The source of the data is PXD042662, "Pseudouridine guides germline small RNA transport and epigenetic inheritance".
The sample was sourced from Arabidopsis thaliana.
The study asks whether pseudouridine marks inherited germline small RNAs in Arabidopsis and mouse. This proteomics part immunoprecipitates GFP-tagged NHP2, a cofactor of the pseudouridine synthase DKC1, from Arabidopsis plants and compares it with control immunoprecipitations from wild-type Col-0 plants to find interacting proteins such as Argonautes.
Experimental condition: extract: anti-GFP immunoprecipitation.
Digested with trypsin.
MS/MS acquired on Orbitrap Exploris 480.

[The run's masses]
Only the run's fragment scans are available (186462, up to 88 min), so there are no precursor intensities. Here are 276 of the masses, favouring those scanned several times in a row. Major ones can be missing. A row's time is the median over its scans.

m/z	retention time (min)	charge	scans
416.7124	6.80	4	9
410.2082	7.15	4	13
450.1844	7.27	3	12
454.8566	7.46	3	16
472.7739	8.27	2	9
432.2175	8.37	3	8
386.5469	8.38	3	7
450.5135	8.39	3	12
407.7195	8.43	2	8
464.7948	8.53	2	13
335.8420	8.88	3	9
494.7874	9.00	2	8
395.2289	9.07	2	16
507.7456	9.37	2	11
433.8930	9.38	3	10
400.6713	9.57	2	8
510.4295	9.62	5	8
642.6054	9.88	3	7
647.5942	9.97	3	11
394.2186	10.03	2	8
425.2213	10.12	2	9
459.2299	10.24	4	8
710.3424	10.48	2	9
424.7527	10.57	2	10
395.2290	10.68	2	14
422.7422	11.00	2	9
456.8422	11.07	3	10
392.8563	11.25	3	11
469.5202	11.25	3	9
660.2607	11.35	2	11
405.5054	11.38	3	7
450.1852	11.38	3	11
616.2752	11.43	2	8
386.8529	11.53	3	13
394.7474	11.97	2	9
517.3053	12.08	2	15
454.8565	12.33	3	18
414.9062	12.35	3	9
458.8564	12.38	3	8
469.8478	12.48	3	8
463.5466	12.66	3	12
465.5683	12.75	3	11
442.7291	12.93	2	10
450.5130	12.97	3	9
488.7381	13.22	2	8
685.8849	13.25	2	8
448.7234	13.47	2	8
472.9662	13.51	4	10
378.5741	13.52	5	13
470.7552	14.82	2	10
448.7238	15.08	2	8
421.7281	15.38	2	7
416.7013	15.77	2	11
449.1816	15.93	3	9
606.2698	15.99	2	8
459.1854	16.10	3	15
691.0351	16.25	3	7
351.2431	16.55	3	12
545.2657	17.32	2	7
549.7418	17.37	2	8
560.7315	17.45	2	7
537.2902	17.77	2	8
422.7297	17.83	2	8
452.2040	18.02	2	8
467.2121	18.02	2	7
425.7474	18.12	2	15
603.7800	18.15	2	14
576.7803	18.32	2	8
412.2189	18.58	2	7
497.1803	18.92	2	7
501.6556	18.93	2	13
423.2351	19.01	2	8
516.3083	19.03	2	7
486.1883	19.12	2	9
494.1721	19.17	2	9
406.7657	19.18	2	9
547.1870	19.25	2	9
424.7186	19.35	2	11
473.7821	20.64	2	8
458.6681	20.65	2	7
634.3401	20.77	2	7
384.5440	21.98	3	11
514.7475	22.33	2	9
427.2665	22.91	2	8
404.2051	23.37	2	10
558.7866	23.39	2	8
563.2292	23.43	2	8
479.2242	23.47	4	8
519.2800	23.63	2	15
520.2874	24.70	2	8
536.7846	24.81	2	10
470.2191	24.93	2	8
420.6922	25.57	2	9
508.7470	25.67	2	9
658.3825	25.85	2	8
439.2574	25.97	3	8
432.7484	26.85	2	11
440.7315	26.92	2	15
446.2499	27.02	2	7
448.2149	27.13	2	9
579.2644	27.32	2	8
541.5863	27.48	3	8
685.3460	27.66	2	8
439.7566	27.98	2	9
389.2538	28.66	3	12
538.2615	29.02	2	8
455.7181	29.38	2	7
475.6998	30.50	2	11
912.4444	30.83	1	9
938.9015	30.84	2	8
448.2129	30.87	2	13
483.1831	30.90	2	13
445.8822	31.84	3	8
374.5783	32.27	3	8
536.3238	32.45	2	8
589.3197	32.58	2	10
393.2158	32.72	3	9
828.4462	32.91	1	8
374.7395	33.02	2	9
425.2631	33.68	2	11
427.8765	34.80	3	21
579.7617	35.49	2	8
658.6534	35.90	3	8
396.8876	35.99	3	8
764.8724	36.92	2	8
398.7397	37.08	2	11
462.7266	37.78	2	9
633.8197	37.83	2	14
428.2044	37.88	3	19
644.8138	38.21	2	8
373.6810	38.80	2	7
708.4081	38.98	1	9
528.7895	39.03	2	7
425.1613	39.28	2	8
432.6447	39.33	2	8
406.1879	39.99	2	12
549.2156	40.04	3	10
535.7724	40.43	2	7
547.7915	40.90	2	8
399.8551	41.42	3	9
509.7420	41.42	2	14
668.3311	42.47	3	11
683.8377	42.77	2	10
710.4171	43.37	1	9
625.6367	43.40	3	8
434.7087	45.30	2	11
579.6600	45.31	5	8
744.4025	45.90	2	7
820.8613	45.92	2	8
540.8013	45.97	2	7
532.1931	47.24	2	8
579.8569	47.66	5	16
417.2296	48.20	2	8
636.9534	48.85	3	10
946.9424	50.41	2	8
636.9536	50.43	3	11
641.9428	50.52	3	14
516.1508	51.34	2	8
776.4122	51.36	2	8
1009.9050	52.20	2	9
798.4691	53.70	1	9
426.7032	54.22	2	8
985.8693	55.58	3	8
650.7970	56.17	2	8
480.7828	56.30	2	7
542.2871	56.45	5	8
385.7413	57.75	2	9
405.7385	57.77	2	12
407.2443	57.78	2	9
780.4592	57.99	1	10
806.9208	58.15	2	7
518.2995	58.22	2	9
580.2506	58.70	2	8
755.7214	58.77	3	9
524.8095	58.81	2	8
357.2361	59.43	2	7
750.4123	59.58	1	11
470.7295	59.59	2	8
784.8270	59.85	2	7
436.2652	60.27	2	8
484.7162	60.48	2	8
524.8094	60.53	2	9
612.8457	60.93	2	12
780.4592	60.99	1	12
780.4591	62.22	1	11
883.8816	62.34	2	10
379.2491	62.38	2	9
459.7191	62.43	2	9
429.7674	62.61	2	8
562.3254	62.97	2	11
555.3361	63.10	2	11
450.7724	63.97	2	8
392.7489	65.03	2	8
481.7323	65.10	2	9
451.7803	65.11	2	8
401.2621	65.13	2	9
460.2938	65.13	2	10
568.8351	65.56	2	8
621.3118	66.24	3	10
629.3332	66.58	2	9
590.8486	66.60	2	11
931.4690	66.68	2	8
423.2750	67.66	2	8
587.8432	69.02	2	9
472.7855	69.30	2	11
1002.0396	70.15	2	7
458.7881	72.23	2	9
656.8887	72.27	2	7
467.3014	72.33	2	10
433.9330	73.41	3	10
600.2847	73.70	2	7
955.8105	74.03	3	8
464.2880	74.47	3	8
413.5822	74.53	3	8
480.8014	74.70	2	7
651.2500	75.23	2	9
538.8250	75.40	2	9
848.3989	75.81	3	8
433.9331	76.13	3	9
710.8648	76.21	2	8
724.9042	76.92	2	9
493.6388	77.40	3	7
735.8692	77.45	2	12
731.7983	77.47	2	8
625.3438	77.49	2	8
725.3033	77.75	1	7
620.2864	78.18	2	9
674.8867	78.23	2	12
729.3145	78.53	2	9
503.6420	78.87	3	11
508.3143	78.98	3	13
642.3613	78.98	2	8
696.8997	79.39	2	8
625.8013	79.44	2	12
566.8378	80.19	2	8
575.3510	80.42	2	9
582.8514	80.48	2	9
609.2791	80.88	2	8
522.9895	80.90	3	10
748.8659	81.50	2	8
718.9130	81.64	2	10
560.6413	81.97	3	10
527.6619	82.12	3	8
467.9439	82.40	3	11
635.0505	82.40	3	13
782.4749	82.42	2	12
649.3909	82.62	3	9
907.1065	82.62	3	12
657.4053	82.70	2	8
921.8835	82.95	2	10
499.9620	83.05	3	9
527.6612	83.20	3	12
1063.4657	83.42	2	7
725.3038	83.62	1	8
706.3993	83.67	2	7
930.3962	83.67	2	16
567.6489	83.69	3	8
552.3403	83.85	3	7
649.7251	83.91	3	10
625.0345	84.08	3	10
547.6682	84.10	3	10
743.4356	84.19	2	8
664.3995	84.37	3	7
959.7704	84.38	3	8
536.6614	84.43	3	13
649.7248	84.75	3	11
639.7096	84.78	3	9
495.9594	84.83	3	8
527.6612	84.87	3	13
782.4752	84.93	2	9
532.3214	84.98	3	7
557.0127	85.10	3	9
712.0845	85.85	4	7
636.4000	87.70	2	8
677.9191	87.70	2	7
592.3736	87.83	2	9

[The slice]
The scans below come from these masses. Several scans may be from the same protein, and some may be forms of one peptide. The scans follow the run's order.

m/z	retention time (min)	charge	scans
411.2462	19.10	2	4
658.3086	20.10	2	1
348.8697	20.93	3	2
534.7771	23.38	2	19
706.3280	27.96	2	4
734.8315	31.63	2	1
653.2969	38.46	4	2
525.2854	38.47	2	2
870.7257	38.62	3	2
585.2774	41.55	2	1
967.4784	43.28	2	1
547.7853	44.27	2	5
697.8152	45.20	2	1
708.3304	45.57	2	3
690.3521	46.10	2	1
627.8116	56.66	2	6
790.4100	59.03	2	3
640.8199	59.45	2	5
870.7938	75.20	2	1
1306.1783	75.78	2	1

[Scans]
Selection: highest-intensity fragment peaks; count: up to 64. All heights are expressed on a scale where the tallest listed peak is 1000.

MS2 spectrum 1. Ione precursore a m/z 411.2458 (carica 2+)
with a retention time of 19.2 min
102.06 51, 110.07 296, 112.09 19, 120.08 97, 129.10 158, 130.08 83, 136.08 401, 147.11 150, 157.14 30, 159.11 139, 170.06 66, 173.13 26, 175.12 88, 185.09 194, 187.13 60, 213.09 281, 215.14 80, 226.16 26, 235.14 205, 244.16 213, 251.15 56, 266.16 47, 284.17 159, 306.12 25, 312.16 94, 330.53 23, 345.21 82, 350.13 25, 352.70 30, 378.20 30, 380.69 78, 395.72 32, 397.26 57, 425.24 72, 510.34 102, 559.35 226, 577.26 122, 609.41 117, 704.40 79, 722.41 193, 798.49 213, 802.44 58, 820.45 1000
Sequence: [Delta:H(2)C(2)]-ADVLLHK (confidence 0.85)
Peak annotations: 147.11 is y1+, 284.17 is y2+, 397.26 is y3+, 510.34 is y4+, 609.41 is y5+, 213.09 is b2+, 312.16 is b3+, 425.24 is b4+, 129.10 is y1-H2O+, 266.16 is y2-H2O+, 185.09 is a2+, 110.07 is imm(H)

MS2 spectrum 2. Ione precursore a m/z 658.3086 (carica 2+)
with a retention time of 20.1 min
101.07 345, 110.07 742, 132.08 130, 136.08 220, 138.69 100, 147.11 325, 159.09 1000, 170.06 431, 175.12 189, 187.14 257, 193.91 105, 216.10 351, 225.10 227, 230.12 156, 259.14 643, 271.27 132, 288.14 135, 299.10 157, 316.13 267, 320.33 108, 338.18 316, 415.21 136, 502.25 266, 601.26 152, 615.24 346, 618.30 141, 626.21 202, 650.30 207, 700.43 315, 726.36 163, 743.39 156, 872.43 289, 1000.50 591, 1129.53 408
Sequence: WEQEQISHMK (confidence 0.99)
Peak annotations: 147.11 is y1+, 415.21 is y3+, 502.25 is y4+, 743.39 is y6+, 872.43 is y7+, 1000.50 is y8+, 1129.53 is y9+, 316.13 is b2+, 726.36 is y6-NH3+, 159.09 is a1+, 288.14 is a2+, 225.10 is int. SH, 338.18 is int. ISH, 101.07 is imm(Q), 110.07 is imm(H)

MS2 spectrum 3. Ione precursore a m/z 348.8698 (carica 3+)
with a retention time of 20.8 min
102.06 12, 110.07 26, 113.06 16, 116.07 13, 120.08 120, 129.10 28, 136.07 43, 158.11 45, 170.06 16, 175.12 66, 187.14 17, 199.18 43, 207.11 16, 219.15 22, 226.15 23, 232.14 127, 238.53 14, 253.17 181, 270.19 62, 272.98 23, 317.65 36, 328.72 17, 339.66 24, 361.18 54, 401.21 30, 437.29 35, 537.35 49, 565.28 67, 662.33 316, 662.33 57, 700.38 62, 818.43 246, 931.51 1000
Sequence: LLRPGFEGR (confidence 0.99)
Peak annotations: 175.12 is y1+, 232.14 is y2+, 361.18 is y3+, 565.28 is y5+, 662.33 is y6+, 818.43 is y7+, 931.51 is y8+, 537.35 is b5+, 401.21 is y7-NH3++, 199.18 is a2+, 270.19 is int. LR, 120.08 is imm(F)

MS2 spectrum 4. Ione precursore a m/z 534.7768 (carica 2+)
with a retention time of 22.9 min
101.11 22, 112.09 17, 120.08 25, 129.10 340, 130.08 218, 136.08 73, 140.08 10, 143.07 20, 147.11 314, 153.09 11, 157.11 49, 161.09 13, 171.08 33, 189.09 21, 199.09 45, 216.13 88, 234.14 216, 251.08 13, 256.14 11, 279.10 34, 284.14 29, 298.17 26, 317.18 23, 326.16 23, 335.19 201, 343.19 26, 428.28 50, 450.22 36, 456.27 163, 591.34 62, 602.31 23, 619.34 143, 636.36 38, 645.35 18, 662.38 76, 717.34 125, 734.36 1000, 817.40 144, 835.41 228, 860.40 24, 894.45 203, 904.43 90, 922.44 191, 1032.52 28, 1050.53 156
Sequence: RWIYDTSK (confidence 0.99)
Peak annotations: 147.11 is y1+, 234.14 is y2+, 335.19 is y3+, 450.22 is y4+, 343.19 is b2+, 456.27 is b3+, 619.34 is b4+, 734.36 is b5+, 835.41 is b6+, 922.44 is b7+, 129.10 is y1-H2O+, 216.13 is y2-H2O+, 317.18 is y3-H2O+, 326.16 is b2-NH3+, 602.31 is b4-NH3+, 717.34 is b5-NH3+, 817.40 is b6-H2O+, 904.43 is b7-H2O+, 428.28 is a3+, 591.34 is a4+, 894.45 is a7+, 161.09 is int. TS-CO, 171.08 is int. TS-H2O, 189.09 is int. TS, 279.10 is int. YD, 101.11 is imm(K), 112.09 is imm(R-NH3), 136.08 is imm(Y)

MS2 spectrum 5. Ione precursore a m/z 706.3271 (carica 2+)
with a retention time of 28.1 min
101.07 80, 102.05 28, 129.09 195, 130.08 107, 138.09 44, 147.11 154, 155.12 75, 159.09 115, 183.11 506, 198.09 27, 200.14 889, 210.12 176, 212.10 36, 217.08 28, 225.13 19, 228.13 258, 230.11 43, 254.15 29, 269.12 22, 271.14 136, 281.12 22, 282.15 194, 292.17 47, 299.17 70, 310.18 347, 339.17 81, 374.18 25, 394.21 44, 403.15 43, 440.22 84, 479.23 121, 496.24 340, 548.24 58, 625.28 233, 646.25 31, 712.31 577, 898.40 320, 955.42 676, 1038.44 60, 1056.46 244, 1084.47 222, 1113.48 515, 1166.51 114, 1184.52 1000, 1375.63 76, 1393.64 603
Sequence: QVAGTGWSEGEYK (confidence 0.99)
Peak annotations: 147.11 is y1+, 310.18 is y2+, 496.24 is y4+, 625.28 is y5+, 712.31 is y6+, 898.40 is y7+, 955.42 is y8+, 1056.46 is y9+, 1113.48 is y10+, 1184.52 is y11+, 228.13 is b2+, 299.17 is b3+, 292.17 is y2-H2O+, 1038.44 is y9-H2O+, 548.24 is y10-H2O++, 1166.51 is y11-H2O+, 210.12 is b2-H2O+, 282.15 is b3-NH3+, 339.17 is b4-NH3+, 440.22 is b5-NH3+, 1084.47 is b11-H2O+, 101.07 is a1+, 200.14 is a2+, 212.10 is int. AGT-H2O, 217.08 is int. SE, 230.11 is int. AGT

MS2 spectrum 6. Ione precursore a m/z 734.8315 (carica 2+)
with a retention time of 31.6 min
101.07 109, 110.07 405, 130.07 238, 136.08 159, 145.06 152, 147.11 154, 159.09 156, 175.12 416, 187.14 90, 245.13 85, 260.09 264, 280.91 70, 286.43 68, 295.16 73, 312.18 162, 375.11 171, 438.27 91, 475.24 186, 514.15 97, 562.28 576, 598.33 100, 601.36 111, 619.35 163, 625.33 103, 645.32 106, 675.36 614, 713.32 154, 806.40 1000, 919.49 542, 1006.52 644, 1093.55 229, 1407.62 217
Sequence: SGDDSSLMLSYHR with an M+1 precursor (confidence 0.99)
Peak annotations: 175.12 is y1+, 312.18 is y2+, 475.24 is y3+, 562.28 is y4+, 675.36 is y5+, 806.40 is y6+, 919.49 is y7+, 1006.52 is y8+, 1093.55 is y9+, 145.06 is b2+, 260.09 is b3+, 375.11 is b4+, 295.16 is y2-NH3+, 110.07 is imm(H), 136.08 is imm(Y)

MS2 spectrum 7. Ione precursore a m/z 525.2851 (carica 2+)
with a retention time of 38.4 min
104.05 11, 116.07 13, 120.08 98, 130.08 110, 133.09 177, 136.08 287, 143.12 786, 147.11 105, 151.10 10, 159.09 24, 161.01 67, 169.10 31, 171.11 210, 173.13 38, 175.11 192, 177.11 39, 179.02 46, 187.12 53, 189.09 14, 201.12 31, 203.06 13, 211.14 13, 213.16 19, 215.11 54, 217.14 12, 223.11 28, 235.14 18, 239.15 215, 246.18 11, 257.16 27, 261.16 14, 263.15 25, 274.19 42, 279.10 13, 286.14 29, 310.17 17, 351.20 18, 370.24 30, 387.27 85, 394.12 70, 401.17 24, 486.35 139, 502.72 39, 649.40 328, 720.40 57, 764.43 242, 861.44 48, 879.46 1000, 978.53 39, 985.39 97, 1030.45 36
Sequence: AVDDYVIVR (confidence 0.99)
Peak annotations: 274.19 is y2+, 387.27 is y3+, 649.40 is y5+, 764.43 is y6+, 879.46 is y7+, 978.53 is y8+, 286.14 is b3+, 401.17 is b4+, 257.16 is y2-NH3+, 370.24 is y3-NH3+, 143.12 is a2+, 213.16 is int. VI, 394.12 is int. DDY, 136.08 is imm(Y)

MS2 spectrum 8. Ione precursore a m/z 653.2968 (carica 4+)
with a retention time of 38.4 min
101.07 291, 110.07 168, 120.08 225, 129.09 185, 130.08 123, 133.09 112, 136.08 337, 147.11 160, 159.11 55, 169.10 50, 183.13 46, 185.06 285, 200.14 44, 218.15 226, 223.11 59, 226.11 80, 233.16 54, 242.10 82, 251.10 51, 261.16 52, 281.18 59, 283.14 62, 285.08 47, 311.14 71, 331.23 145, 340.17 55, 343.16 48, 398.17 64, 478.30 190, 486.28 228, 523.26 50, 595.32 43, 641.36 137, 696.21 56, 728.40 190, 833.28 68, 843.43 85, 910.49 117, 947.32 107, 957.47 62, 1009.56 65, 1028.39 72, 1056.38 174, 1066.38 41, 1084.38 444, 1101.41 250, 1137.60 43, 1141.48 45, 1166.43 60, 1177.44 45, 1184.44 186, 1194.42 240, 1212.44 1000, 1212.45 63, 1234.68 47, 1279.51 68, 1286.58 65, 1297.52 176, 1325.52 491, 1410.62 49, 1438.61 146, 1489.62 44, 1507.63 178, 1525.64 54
Sequence: SN[Ammonia-loss]GSDDHHNHQLLSQNDSYFLAK (confidence 0.60); SNGSDDHHN[Ammonia-loss]HQLLSQNDSYFLAK (confidence 0.10)
Peak annotations, taking the likeliest candidate: 147.11 is y1+, 218.15 is y2+, 331.23 is y3+, 478.30 is y4+, 728.40 is y6+, 843.43 is y7+, 957.47 is y8+, 833.28 is b8+, 947.32 is b9+, 1084.38 is b10+, 1212.44 is b11+, 1325.52 is b12+, 1438.61 is b13+, 1525.64 is b14+, 200.14 is y2-H2O+, 1066.38 is b10-H2O+, 1194.42 is b11-H2O+, 1507.63 is b14-H2O+, 1056.38 is a10+, 1184.44 is a11+, 1297.52 is a12+, 1410.62 is a13+, 223.11 is int. SY-CO, 233.16 is int. FL-CO, 251.10 is int. SY, 261.16 is int. FL, 398.17 is int. SYF, 101.07 is imm(Q), 110.07 is imm(H), 120.08 is imm(F), 136.08 is imm(Y)

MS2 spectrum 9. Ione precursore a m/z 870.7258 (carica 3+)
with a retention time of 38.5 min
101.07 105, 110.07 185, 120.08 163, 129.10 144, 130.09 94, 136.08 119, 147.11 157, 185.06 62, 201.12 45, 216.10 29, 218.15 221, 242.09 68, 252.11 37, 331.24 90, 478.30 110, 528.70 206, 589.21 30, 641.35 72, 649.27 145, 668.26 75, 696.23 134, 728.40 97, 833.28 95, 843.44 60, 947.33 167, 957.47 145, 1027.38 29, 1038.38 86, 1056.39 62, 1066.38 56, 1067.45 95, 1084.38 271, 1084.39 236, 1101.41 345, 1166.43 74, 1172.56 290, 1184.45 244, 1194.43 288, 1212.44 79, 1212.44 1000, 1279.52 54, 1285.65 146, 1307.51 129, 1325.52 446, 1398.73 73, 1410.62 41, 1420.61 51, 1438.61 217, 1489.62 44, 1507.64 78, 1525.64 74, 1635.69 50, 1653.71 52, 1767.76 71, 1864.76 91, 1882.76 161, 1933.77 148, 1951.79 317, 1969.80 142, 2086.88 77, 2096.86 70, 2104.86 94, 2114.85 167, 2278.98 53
Sequence: SN[Ammonia-loss]GSDDHHNHQLLSQNDSYFLAK (confidence 0.65)
Peak annotations: 147.11 is y1+, 218.15 is y2+, 331.24 is y3+, 478.30 is y4+, 728.40 is y6+, 957.47 is y8+, 1172.56 is y10+, 1285.65 is y11+, 1398.73 is y12+, 185.06 is b2+, 696.23 is b7+, 833.28 is b8+, 947.33 is b9+, 1084.38 is b10+, 1212.44 is b11+, 1325.52 is b12+, 1438.61 is b13+, 1525.64 is b14+, 1653.71 is b15+, 1767.76 is b16+, 1882.76 is b17+, 1969.80 is b18+, 130.09 is y1-NH3+, 201.12 is y2-NH3+, 1066.38 is b10-H2O+, 1194.43 is b11-H2O+, 1307.51 is b12-H2O+, 1420.61 is b13-H2O+, 1507.64 is b14-H2O+, 1635.69 is b15-H2O+, 1864.76 is b17-H2O+, 1951.79 is b18-H2O+, 2114.85 is b19-H2O+, 1056.39 is a10+, 1184.45 is a11+, 1410.62 is a13+, 216.10 is int. SQ, 252.11 is int. HN, 101.07 is imm(Q), 110.07 is imm(H), 120.08 is imm(F), 136.08 is imm(Y)

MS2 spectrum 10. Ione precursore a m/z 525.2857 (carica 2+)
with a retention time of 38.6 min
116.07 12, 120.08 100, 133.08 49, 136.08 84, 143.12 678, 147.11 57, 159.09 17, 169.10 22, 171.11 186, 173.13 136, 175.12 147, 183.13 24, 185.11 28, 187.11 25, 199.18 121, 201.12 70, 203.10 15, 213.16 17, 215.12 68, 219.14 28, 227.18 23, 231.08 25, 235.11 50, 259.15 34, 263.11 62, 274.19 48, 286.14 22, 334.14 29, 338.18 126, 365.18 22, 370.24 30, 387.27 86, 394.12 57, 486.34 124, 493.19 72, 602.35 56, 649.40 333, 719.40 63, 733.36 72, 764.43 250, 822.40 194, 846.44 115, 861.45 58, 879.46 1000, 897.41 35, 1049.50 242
Same precursor as scan 7 and at about the same time. Recurring here: scan 7's b3+, y2+, y3+, y5+, y6+ and y7+.
Sequence: AVDDYVIVR (confidence 0.99)
Peak annotations: 175.12 is y1+, 274.19 is y2+, 387.27 is y3+, 486.34 is y4+, 649.40 is y5+, 764.43 is y6+, 879.46 is y7+, 171.11 is b2+, 286.14 is b3+, 370.24 is y3-NH3+, 861.45 is y7-H2O+, 143.12 is a2+, 213.16 is int. VI, 394.12 is int. DDY, 493.19 is int. VDDY, 136.08 is imm(Y)

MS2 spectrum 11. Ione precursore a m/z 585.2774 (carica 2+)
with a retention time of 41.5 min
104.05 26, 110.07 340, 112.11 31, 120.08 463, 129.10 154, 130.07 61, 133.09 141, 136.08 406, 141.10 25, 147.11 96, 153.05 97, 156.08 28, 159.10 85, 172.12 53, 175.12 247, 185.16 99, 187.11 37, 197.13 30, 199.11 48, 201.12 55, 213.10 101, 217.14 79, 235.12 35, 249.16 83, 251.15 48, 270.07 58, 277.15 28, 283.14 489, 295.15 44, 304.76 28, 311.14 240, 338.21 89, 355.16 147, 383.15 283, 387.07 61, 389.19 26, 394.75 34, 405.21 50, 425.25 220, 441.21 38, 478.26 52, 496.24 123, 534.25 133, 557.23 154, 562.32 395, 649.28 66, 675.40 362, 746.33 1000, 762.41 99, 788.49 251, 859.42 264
Sequence: FYLPDETER (confidence 0.99)
Peak annotations: 175.12 is y1+, 405.21 is y3+, 534.25 is y4+, 649.28 is y5+, 746.33 is y6+, 859.42 is y7+, 311.14 is b2+, 283.14 is a2+, 249.16 is int. YL-CO, 277.15 is int. YL, 120.08 is imm(F), 136.08 is imm(Y)

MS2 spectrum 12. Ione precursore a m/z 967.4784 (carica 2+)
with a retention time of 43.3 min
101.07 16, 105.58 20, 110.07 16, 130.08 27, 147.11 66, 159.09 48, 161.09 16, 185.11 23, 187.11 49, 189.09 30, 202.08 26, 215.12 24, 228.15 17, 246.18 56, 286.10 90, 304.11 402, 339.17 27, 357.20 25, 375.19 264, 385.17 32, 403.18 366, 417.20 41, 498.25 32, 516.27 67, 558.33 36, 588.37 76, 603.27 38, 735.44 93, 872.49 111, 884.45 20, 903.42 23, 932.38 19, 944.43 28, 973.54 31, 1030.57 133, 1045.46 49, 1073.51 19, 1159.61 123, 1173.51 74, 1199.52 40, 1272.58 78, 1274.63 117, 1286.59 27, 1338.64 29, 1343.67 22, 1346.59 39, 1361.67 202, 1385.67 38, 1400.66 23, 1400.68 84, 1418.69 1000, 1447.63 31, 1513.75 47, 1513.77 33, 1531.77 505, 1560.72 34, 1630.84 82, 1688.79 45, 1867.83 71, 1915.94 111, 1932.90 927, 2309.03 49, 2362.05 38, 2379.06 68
Sequence: TSDVIGSDEGTHFTLQVK (confidence 0.99)
Peak annotations: 147.11 is y1+, 246.18 is y2+, 588.37 is y5+, 735.44 is y6+, 872.49 is y7+, 973.54 is y8+, 1030.57 is y9+, 1159.61 is y10+, 1274.63 is y11+, 1361.67 is y12+, 1418.69 is y13+, 1531.77 is y14+, 1630.84 is y15+, 189.09 is b2+, 304.11 is b3+, 403.18 is b4+, 516.27 is b5+, 1199.52 is b12+, 1346.59 is b13+, 1447.63 is b14+, 1560.72 is b15+, 1688.79 is b16+, 1343.67 is y12-H2O+, 1400.68 is y13-H2O+, 1513.77 is y14-H2O+, 286.10 is b3-H2O+, 385.17 is b4-H2O+, 498.25 is b5-H2O+, 161.09 is a2+, 375.19 is a4+, 101.07 is imm(Q), 110.07 is imm(H)

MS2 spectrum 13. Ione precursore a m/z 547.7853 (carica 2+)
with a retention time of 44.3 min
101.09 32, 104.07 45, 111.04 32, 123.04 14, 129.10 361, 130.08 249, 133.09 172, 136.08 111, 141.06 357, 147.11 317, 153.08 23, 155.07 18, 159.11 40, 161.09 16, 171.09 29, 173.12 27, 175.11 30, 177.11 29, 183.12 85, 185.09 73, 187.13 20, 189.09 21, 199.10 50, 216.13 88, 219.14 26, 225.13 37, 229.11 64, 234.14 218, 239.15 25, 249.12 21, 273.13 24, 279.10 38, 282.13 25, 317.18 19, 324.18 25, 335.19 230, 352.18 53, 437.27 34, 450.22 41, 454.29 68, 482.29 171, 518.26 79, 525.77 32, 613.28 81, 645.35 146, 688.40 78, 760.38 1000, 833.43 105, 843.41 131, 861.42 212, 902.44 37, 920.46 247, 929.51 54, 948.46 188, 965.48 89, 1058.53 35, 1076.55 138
Relative to scan 4, the neutral mass is about 26.02 Da heavier. Recurring here: scan 4's y1+, y2+, y3+ and y4+. Moved by the same mass: scan 4's b3+ to 482.29, b4+ to 645.35, b5+ to 760.38, b6+ to 861.42, b7+ to 948.46.
Sequence: [Delta:H(2)C(2)]-RWIYDTSK (confidence 0.85)
Peak annotations: 147.11 is y1+, 234.14 is y2+, 335.19 is y3+, 450.22 is y4+, 613.28 is y5+, 183.12 is b1+, 482.29 is b3+, 645.35 is b4+, 760.38 is b5+, 861.42 is b6+, 948.46 is b7+, 216.13 is y2-H2O+, 317.18 is y3-H2O+, 352.18 is b2-NH3+, 843.41 is b6-H2O+, 454.29 is a3+, 833.43 is a6+, 920.46 is a7+, 161.09 is int. TS-CO, 189.09 is int. TS, 279.10 is int. YD, 136.08 is imm(Y)

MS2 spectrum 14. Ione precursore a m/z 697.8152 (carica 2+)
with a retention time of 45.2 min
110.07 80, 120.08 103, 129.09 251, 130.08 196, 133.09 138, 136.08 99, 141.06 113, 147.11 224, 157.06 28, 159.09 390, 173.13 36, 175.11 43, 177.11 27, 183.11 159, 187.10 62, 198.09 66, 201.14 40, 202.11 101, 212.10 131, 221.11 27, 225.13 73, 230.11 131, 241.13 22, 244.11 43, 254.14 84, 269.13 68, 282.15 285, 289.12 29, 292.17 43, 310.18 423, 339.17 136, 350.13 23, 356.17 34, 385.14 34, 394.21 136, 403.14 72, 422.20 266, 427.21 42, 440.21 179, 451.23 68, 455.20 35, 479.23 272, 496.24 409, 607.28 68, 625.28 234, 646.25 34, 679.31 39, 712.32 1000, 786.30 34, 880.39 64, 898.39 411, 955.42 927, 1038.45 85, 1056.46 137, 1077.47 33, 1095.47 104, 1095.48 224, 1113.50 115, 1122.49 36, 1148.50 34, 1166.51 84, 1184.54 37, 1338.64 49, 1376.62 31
Against scan 5, the neutral mass is about 17.02 Da lighter. Recurring here: scan 5's y1+, y2+, y4+, y5+, y6+, y7+, y8+ and y9+. Shifted by that mass: scan 5's b3+ to 282.15.
Sequence: [Gln->pyro-Glu]-QVAGTGWSEGEYK (confidence 0.99)
Peak annotations: 147.11 is y1+, 310.18 is y2+, 496.24 is y4+, 625.28 is y5+, 712.32 is y6+, 898.39 is y7+, 955.42 is y8+, 1056.46 is y9+, 282.15 is b3+, 339.17 is b4+, 440.21 is b5+, 292.17 is y2-H2O+, 607.28 is y5-H2O+, 880.39 is y7-H2O+, 1038.45 is y9-H2O+, 1095.47 is y10-H2O+, 1166.51 is y11-H2O+, 422.20 is b5-H2O+, 479.23 is b6-H2O+, 183.11 is a2+, 212.10 is int. AGT-H2O, 230.11 is int. AGT, 350.13 is int. GEY, 136.08 is imm(Y)

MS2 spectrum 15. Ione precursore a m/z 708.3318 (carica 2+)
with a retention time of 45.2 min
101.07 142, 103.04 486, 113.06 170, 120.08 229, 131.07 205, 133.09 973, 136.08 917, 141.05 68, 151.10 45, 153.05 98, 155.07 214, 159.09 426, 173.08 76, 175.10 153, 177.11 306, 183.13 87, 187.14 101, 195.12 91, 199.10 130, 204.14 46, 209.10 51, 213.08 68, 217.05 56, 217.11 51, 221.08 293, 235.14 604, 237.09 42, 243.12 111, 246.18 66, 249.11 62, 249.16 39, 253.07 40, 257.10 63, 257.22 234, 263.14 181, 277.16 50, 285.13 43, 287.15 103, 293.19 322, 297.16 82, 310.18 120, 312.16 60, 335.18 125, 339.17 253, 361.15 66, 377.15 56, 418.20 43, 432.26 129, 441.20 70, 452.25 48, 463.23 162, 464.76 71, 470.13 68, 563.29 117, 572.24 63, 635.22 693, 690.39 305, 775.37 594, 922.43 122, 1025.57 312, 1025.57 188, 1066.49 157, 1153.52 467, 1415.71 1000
Sequence: VYSGSFPDVEMGK (confidence 0.99)
Peak annotations: 204.14 is y2+, 335.18 is y3+, 563.29 is y5+, 775.37 is y7+, 922.43 is y8+, 1066.49 is y10+, 1153.52 is y11+, 263.14 is b2+, 235.14 is a2+, 312.16 is int. PDV, 441.20 is int. PDVE, 572.24 is int. PDVEM, 120.08 is imm(F), 136.08 is imm(Y)

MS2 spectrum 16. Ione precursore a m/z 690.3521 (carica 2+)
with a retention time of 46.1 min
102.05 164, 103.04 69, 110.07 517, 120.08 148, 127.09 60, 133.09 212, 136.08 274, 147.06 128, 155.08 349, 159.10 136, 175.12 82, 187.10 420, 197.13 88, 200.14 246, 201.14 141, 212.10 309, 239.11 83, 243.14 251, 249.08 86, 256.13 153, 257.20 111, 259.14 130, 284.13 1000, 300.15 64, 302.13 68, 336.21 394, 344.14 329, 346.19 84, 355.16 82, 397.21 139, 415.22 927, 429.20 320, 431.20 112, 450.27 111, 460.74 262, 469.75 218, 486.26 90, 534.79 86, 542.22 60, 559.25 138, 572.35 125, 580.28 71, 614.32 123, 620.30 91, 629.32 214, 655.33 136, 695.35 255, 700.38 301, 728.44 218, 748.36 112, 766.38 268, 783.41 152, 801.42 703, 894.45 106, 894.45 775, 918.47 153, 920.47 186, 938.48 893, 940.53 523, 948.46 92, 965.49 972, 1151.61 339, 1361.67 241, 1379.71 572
Sequence: VVHPFDAQAPGEL (confidence 0.90)
Peak annotations: 415.22 is y4+, 486.26 is y5+, 614.32 is y6+, 336.21 is b3+, 695.35 is b6+, 766.38 is b7+, 894.45 is b8+, 965.49 is b9+, 243.14 is y2-H2O+, 300.15 is y3-H2O+, 397.21 is y4-H2O+, 948.46 is b9-NH3+, 355.16 is int. APGE, 431.20 is int. PFDA, 559.25 is int. PFDAQ, 102.05 is imm(E), 110.07 is imm(H), 120.08 is imm(F)

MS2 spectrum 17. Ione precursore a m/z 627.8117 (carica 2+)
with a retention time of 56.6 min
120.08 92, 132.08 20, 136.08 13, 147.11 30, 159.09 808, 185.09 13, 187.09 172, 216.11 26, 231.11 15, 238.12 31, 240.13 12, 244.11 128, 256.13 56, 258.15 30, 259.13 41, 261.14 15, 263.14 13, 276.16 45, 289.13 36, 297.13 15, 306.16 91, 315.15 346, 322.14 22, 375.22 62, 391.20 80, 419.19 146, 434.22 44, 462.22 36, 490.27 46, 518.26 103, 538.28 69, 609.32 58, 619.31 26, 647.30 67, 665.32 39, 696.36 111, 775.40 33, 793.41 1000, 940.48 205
Sequence: AGWFPSAYVEK (confidence 0.99)
Peak annotations: 147.11 is y1+, 276.16 is y2+, 375.22 is y3+, 538.28 is y4+, 609.32 is y5+, 696.36 is y6+, 793.41 is y7+, 940.48 is y8+, 315.15 is b3+, 462.22 is b4+, 258.15 is y2-H2O+, 775.40 is y7-H2O+, 297.13 is b3-H2O+, 434.22 is a4+, 185.09 is int. PS, 216.11 is int. GW-CO, 238.12 is int. PSA-H2O, 244.11 is int. GW, 256.13 is int. PSA, 263.14 is int. YV, 322.14 is int. SAY, 419.19 is int. PSAY, 518.26 is int. PSAYV, 647.30 is int. PSAYVE, 120.08 is imm(F), 136.08 is imm(Y), 159.09 is imm(W)

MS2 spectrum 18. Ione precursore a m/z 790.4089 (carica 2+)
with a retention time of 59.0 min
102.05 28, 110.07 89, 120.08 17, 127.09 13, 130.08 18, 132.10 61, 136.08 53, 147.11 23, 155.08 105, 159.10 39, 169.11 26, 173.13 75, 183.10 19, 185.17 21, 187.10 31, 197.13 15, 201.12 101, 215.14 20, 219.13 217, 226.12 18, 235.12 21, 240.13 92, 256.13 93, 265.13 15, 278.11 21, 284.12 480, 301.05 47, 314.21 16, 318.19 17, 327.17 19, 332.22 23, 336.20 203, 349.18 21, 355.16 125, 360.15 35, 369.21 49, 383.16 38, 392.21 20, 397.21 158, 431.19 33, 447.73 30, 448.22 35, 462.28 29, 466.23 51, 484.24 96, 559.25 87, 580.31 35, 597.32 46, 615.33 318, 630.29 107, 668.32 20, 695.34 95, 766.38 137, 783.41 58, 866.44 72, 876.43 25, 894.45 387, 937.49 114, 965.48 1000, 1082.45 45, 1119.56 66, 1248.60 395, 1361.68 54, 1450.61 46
Relative to scan 16, the neutral mass is about 200.11 Da heavier. The peaks in common include that scan's b3+, b6+, b7+, b8+ and b9+. Shifted by that mass: that scan's y4+ to 615.33 (y6+ here).
Sequence: VVHPFDAQAPGELSL (confidence 0.99)
Peak annotations: 132.10 is y1+, 219.13 is y2+, 332.22 is y3+, 615.33 is y6+, 336.20 is b3+, 580.31 is b5+, 695.34 is b6+, 766.38 is b7+, 894.45 is b8+, 447.73 is b8++, 965.48 is b9+, 1119.56 is b11+, 1248.60 is b12+, 1361.68 is b13+, 201.12 is y2-H2O+, 314.21 is y3-H2O+, 597.32 is y6-H2O+, 318.19 is b3-H2O+, 876.43 is b8-H2O+, 937.49 is a9+, 127.09 is int. PG-CO, 155.08 is int. PG, 226.12 is int. APG, 235.12 is int. HP, 284.12 is int. PGE, 355.16 is int. APGE, 360.15 is int. PFD, 397.21 is int. PGEL, 431.19 is int. PFDA, 484.24 is int. PGELS, 559.25 is int. PFDAQ, 630.29 is int. PFDAQA, 102.05 is imm(E), 110.07 is imm(H), 120.08 is imm(F)

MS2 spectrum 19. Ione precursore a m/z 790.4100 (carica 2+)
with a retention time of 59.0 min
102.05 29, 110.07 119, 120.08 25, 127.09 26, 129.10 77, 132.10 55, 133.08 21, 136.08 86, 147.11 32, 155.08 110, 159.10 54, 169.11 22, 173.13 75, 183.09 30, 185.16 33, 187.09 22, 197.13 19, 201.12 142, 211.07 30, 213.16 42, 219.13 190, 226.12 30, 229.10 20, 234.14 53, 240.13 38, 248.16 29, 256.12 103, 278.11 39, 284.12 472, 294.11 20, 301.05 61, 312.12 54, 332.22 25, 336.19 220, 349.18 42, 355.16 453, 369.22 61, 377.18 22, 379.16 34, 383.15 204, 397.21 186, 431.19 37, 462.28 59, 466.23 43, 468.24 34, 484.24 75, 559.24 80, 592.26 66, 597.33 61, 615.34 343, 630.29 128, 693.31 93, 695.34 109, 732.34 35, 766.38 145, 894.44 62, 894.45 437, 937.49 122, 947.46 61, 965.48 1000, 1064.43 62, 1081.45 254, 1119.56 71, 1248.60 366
Same precursor as scan 18 and at about the same time. The peaks in common include that scan's b8+, b9+, b11+, b12+, y1+, y2+, y3+ and y6+.
Sequence: VVHPFDAQAPGELSL (confidence 0.99)
Peak annotations: 132.10 is y1+, 219.13 is y2+, 332.22 is y3+, 615.34 is y6+, 695.34 is b6+, 766.38 is b7+, 894.45 is b8+, 965.48 is b9+, 1119.56 is b11+, 1248.60 is b12+, 597.33 is y6-H2O+, 947.46 is b9-H2O+, 937.49 is a9+, 127.09 is int. PG-CO, 155.08 is int. PG, 226.12 is int. APG, 284.12 is int. PGE, 355.16 is int. APGE, 397.21 is int. PGEL, 431.19 is int. PFDA, 484.24 is int. PGELS, 630.29 is int. PFDAQA, 110.07 is imm(H), 120.08 is imm(F)

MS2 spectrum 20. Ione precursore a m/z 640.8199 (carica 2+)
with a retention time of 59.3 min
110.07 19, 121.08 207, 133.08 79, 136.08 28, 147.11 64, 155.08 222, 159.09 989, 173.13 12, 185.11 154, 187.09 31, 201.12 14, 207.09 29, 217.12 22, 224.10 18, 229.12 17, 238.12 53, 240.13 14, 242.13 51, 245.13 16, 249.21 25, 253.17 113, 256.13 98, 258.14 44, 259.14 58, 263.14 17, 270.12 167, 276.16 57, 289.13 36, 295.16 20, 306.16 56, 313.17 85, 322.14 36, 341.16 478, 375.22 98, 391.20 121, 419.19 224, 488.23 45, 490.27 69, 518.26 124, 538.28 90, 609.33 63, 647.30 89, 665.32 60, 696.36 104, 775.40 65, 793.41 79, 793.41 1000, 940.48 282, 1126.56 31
Compared with scan 17, the neutral mass is about 26.02 Da heavier. The peaks in common include scan 17's y1+, y2+, y3+, y4+, y5+, y6+, y7+ and y8+. Moved by the same mass: that scan's b3+ to 341.16, b4+ to 488.23.
Sequence: [Delta:H(2)C(2)]-AGWFPSAYVEK (confidence 0.90)
Peak annotations: 147.11 is y1+, 276.16 is y2+, 375.22 is y3+, 538.28 is y4+, 609.33 is y5+, 696.36 is y6+, 793.41 is y7+, 940.48 is y8+, 1126.56 is y9+, 155.08 is b2+, 341.16 is b3+, 488.23 is b4+, 258.14 is y2-H2O+, 775.40 is y7-H2O+, 313.17 is a3+, 201.12 is int. VE-CO, 229.12 is int. VE, 238.12 is int. PSA-H2O, 245.13 is int. FP, 256.13 is int. PSA, 263.14 is int. YV, 322.14 is int. SAY, 419.19 is int. PSAY, 518.26 is int. PSAYV, 647.30 is int. PSAYVE, 136.08 is imm(Y), 159.09 is imm(W)

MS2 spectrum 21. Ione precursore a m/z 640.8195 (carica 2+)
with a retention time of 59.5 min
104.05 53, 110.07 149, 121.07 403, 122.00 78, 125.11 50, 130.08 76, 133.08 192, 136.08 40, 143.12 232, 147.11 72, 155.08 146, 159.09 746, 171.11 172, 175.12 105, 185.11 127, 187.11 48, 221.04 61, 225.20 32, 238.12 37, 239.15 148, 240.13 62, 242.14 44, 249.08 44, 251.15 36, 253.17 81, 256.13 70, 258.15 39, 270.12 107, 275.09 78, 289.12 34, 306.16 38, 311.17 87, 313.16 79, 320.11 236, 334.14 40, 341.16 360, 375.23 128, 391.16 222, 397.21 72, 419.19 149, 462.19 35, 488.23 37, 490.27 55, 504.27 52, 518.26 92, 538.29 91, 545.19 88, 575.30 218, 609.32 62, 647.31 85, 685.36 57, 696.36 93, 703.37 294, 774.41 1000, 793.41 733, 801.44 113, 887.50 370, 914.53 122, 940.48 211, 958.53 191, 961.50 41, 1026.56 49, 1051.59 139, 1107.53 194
The same precursor as scan 20 and at about the same time. The peaks in common include scan 20's b3+, b4+, y1+, y4+, y5+, y6+, y7+ and y8+.
Sequence: [Delta:H(2)C(2)]-AGWFPSAYVEK (confidence 0.85)
Peak annotations: 147.11 is y1+, 538.29 is y4+, 609.32 is y5+, 696.36 is y6+, 793.41 is y7+, 397.21 is y7++, 940.48 is y8+, 155.08 is b2+, 341.16 is b3+, 488.23 is b4+, 258.15 is y2-H2O+, 313.16 is a3+, 238.12 is int. PSA-H2O, 256.13 is int. PSA, 419.19 is int. PSAY, 518.26 is int. PSAYV, 647.31 is int. PSAYVE, 136.08 is imm(Y), 159.09 is imm(W)

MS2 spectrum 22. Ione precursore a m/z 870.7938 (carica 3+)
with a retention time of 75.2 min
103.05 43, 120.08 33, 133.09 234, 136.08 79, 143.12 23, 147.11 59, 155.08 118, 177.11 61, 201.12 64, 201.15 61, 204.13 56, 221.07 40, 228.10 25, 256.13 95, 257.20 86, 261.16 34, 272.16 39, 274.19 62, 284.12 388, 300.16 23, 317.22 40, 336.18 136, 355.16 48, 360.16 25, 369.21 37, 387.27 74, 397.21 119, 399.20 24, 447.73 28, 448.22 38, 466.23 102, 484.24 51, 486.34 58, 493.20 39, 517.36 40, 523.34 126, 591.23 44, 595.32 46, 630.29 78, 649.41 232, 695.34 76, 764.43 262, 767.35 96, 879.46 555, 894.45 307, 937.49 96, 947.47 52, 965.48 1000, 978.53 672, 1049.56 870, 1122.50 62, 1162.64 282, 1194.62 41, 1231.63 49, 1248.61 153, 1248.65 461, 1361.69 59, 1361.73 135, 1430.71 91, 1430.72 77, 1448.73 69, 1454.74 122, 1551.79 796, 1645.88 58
Relative to scan 19, this peptide measures about 1030.55 Da heavier. The peaks in common include scan 19's b6+, b8+, b9+ and b12+. Shifted by that mass: that scan's y1+ to 1162.64 (y10+ here), y6+ to 1645.88 (y15+ here).
Sequence: VVHPFDAQAPGELSLAVDDYVIVR (confidence 0.99)
Peak annotations: 274.19 is y2+, 387.27 is y3+, 486.34 is y4+, 649.41 is y5+, 764.43 is y6+, 879.46 is y7+, 978.53 is y8+, 1049.56 is y9+, 1162.64 is y10+, 1645.88 is y15+, 695.34 is b6+, 894.45 is b8+, 447.73 is b8++, 965.48 is b9+, 1248.61 is b12+, 1361.69 is b13+, 1448.73 is b14+, 947.47 is b9-H2O+, 1430.71 is b14-H2O+, 937.49 is a9+, 155.08 is int. PG, 201.12 is int. LS, 272.16 is int. SLA, 284.12 is int. PGE, 300.16 is int. GEL, 355.16 is int. APGE, 360.16 is int. PFD, 397.21 is int. PGEL, 484.24 is int. PGELS, 493.20 is int. VDDY, 630.29 is int. PFDAQA, 120.08 is imm(F), 136.08 is imm(Y)

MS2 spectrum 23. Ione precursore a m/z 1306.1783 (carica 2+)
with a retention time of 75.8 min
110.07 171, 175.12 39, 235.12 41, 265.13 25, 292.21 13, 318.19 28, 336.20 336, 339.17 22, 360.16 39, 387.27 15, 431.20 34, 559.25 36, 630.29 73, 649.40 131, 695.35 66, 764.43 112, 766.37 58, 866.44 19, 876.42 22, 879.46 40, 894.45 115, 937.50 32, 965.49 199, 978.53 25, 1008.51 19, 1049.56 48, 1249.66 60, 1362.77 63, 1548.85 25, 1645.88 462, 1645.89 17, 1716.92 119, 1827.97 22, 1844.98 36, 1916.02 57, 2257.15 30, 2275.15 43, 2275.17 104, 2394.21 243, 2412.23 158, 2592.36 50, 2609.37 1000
Sequence: VVHPFDAQAPGELSLAVDDYVIVR with an M+1 precursor (confidence 0.99)
Peak annotations: 175.12 is y1+, 387.27 is y3+, 649.40 is y5+, 764.43 is y6+, 879.46 is y7+, 978.53 is y8+, 1049.56 is y9+, 1362.77 is y12+, 1645.88 is y15+, 1716.92 is y16+, 1844.98 is y17+, 1916.02 is y18+, 2275.15 is y21+, 2412.23 is y22+, 336.20 is b3+, 695.35 is b6+, 894.45 is b8+, 965.49 is b9+, 2257.15 is y21-H2O+, 2394.21 is y22-H2O+, 318.19 is b3-H2O+, 235.12 is int. HP, 360.16 is int. PFD, 431.20 is int. PFDA, 559.25 is int. PFDAQ, 630.29 is int. PFDAQA, 110.07 is imm(H)

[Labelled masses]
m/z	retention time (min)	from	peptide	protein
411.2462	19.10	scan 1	[Delta:H(2)C(2)]-ADVLLHK	PBP1
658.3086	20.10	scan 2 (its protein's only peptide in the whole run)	WEQEQISHMK	ABCF1 (rests on one peptide)
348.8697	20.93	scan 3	LLRPGFEGR	Surfeit locus protein 6 (A0A654FYJ4)
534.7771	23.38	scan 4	RWIYDTSK	-
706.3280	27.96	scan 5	QVAGTGWSEGEYK	SH3P1
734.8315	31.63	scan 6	SGDDSSLMLSYHR with an M+1 precursor	OTU5
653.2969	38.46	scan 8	SN[Ammonia-loss]GSDDHHNHQLLSQNDSYFLAK (uncertain)	SH3P1, if the peptide is right
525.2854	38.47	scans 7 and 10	AVDDYVIVR	SH3P1
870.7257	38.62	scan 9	SN[Ammonia-loss]GSDDHHNHQLLSQNDSYFLAK (uncertain)	SH3P1, if the peptide is right
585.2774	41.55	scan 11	FYLPDETER	Surfeit locus protein 6 (A0A654FYJ4)
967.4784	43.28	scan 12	TSDVIGSDEGTHFTLQVK	PBP1
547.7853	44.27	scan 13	[Delta:H(2)C(2)]-RWIYDTSK	-
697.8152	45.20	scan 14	[Gln->pyro-Glu]-QVAGTGWSEGEYK	SH3P1
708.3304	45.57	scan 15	VYSGSFPDVEMGK	OTU5
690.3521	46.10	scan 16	VVHPFDAQAPGEL	SH3P1
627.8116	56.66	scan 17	AGWFPSAYVEK	SH3P1
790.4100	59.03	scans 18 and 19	VVHPFDAQAPGELSL	SH3P1
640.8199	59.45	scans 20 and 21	[Delta:H(2)C(2)]-AGWFPSAYVEK	SH3P1
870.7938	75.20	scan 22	VVHPFDAQAPGELSLAVDDYVIVR	SH3P1
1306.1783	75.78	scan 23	VVHPFDAQAPGELSLAVDDYVIVR with an M+1 precursor	SH3P1

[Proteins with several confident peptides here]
- Scans 1 and 12: 2 peptides of PYK10-binding protein 1 (PBP1, O04314). These scans cover residues 101-118 and 282-288 of its 298 residues.
- Scans 3 and 11: 2 peptides of Surfeit locus protein 6 (AN1_LOCUS21330, A0A654FYJ4). These scans cover residues 42-50 and 368-376 of its 386 residues.
- Scans 5, 7, 10, 14, 16, 17, 18, 19, 20, 21, 22 and 23: 6 peptides of SH3 domain-containing protein 1 (SH3P1, Q9C865). These scans cover residues 373-409 and 412-422 of its 439 residues. Scans 8 and 9 may belong here too.
- Scans 6 and 15: 2 peptides of OVARIAN TUMOR DOMAIN-containing deubiquitinating enzyme 5 (OTU5, Q9LYC7). These scans cover residues 284-296 and 300-312 of its 332 residues.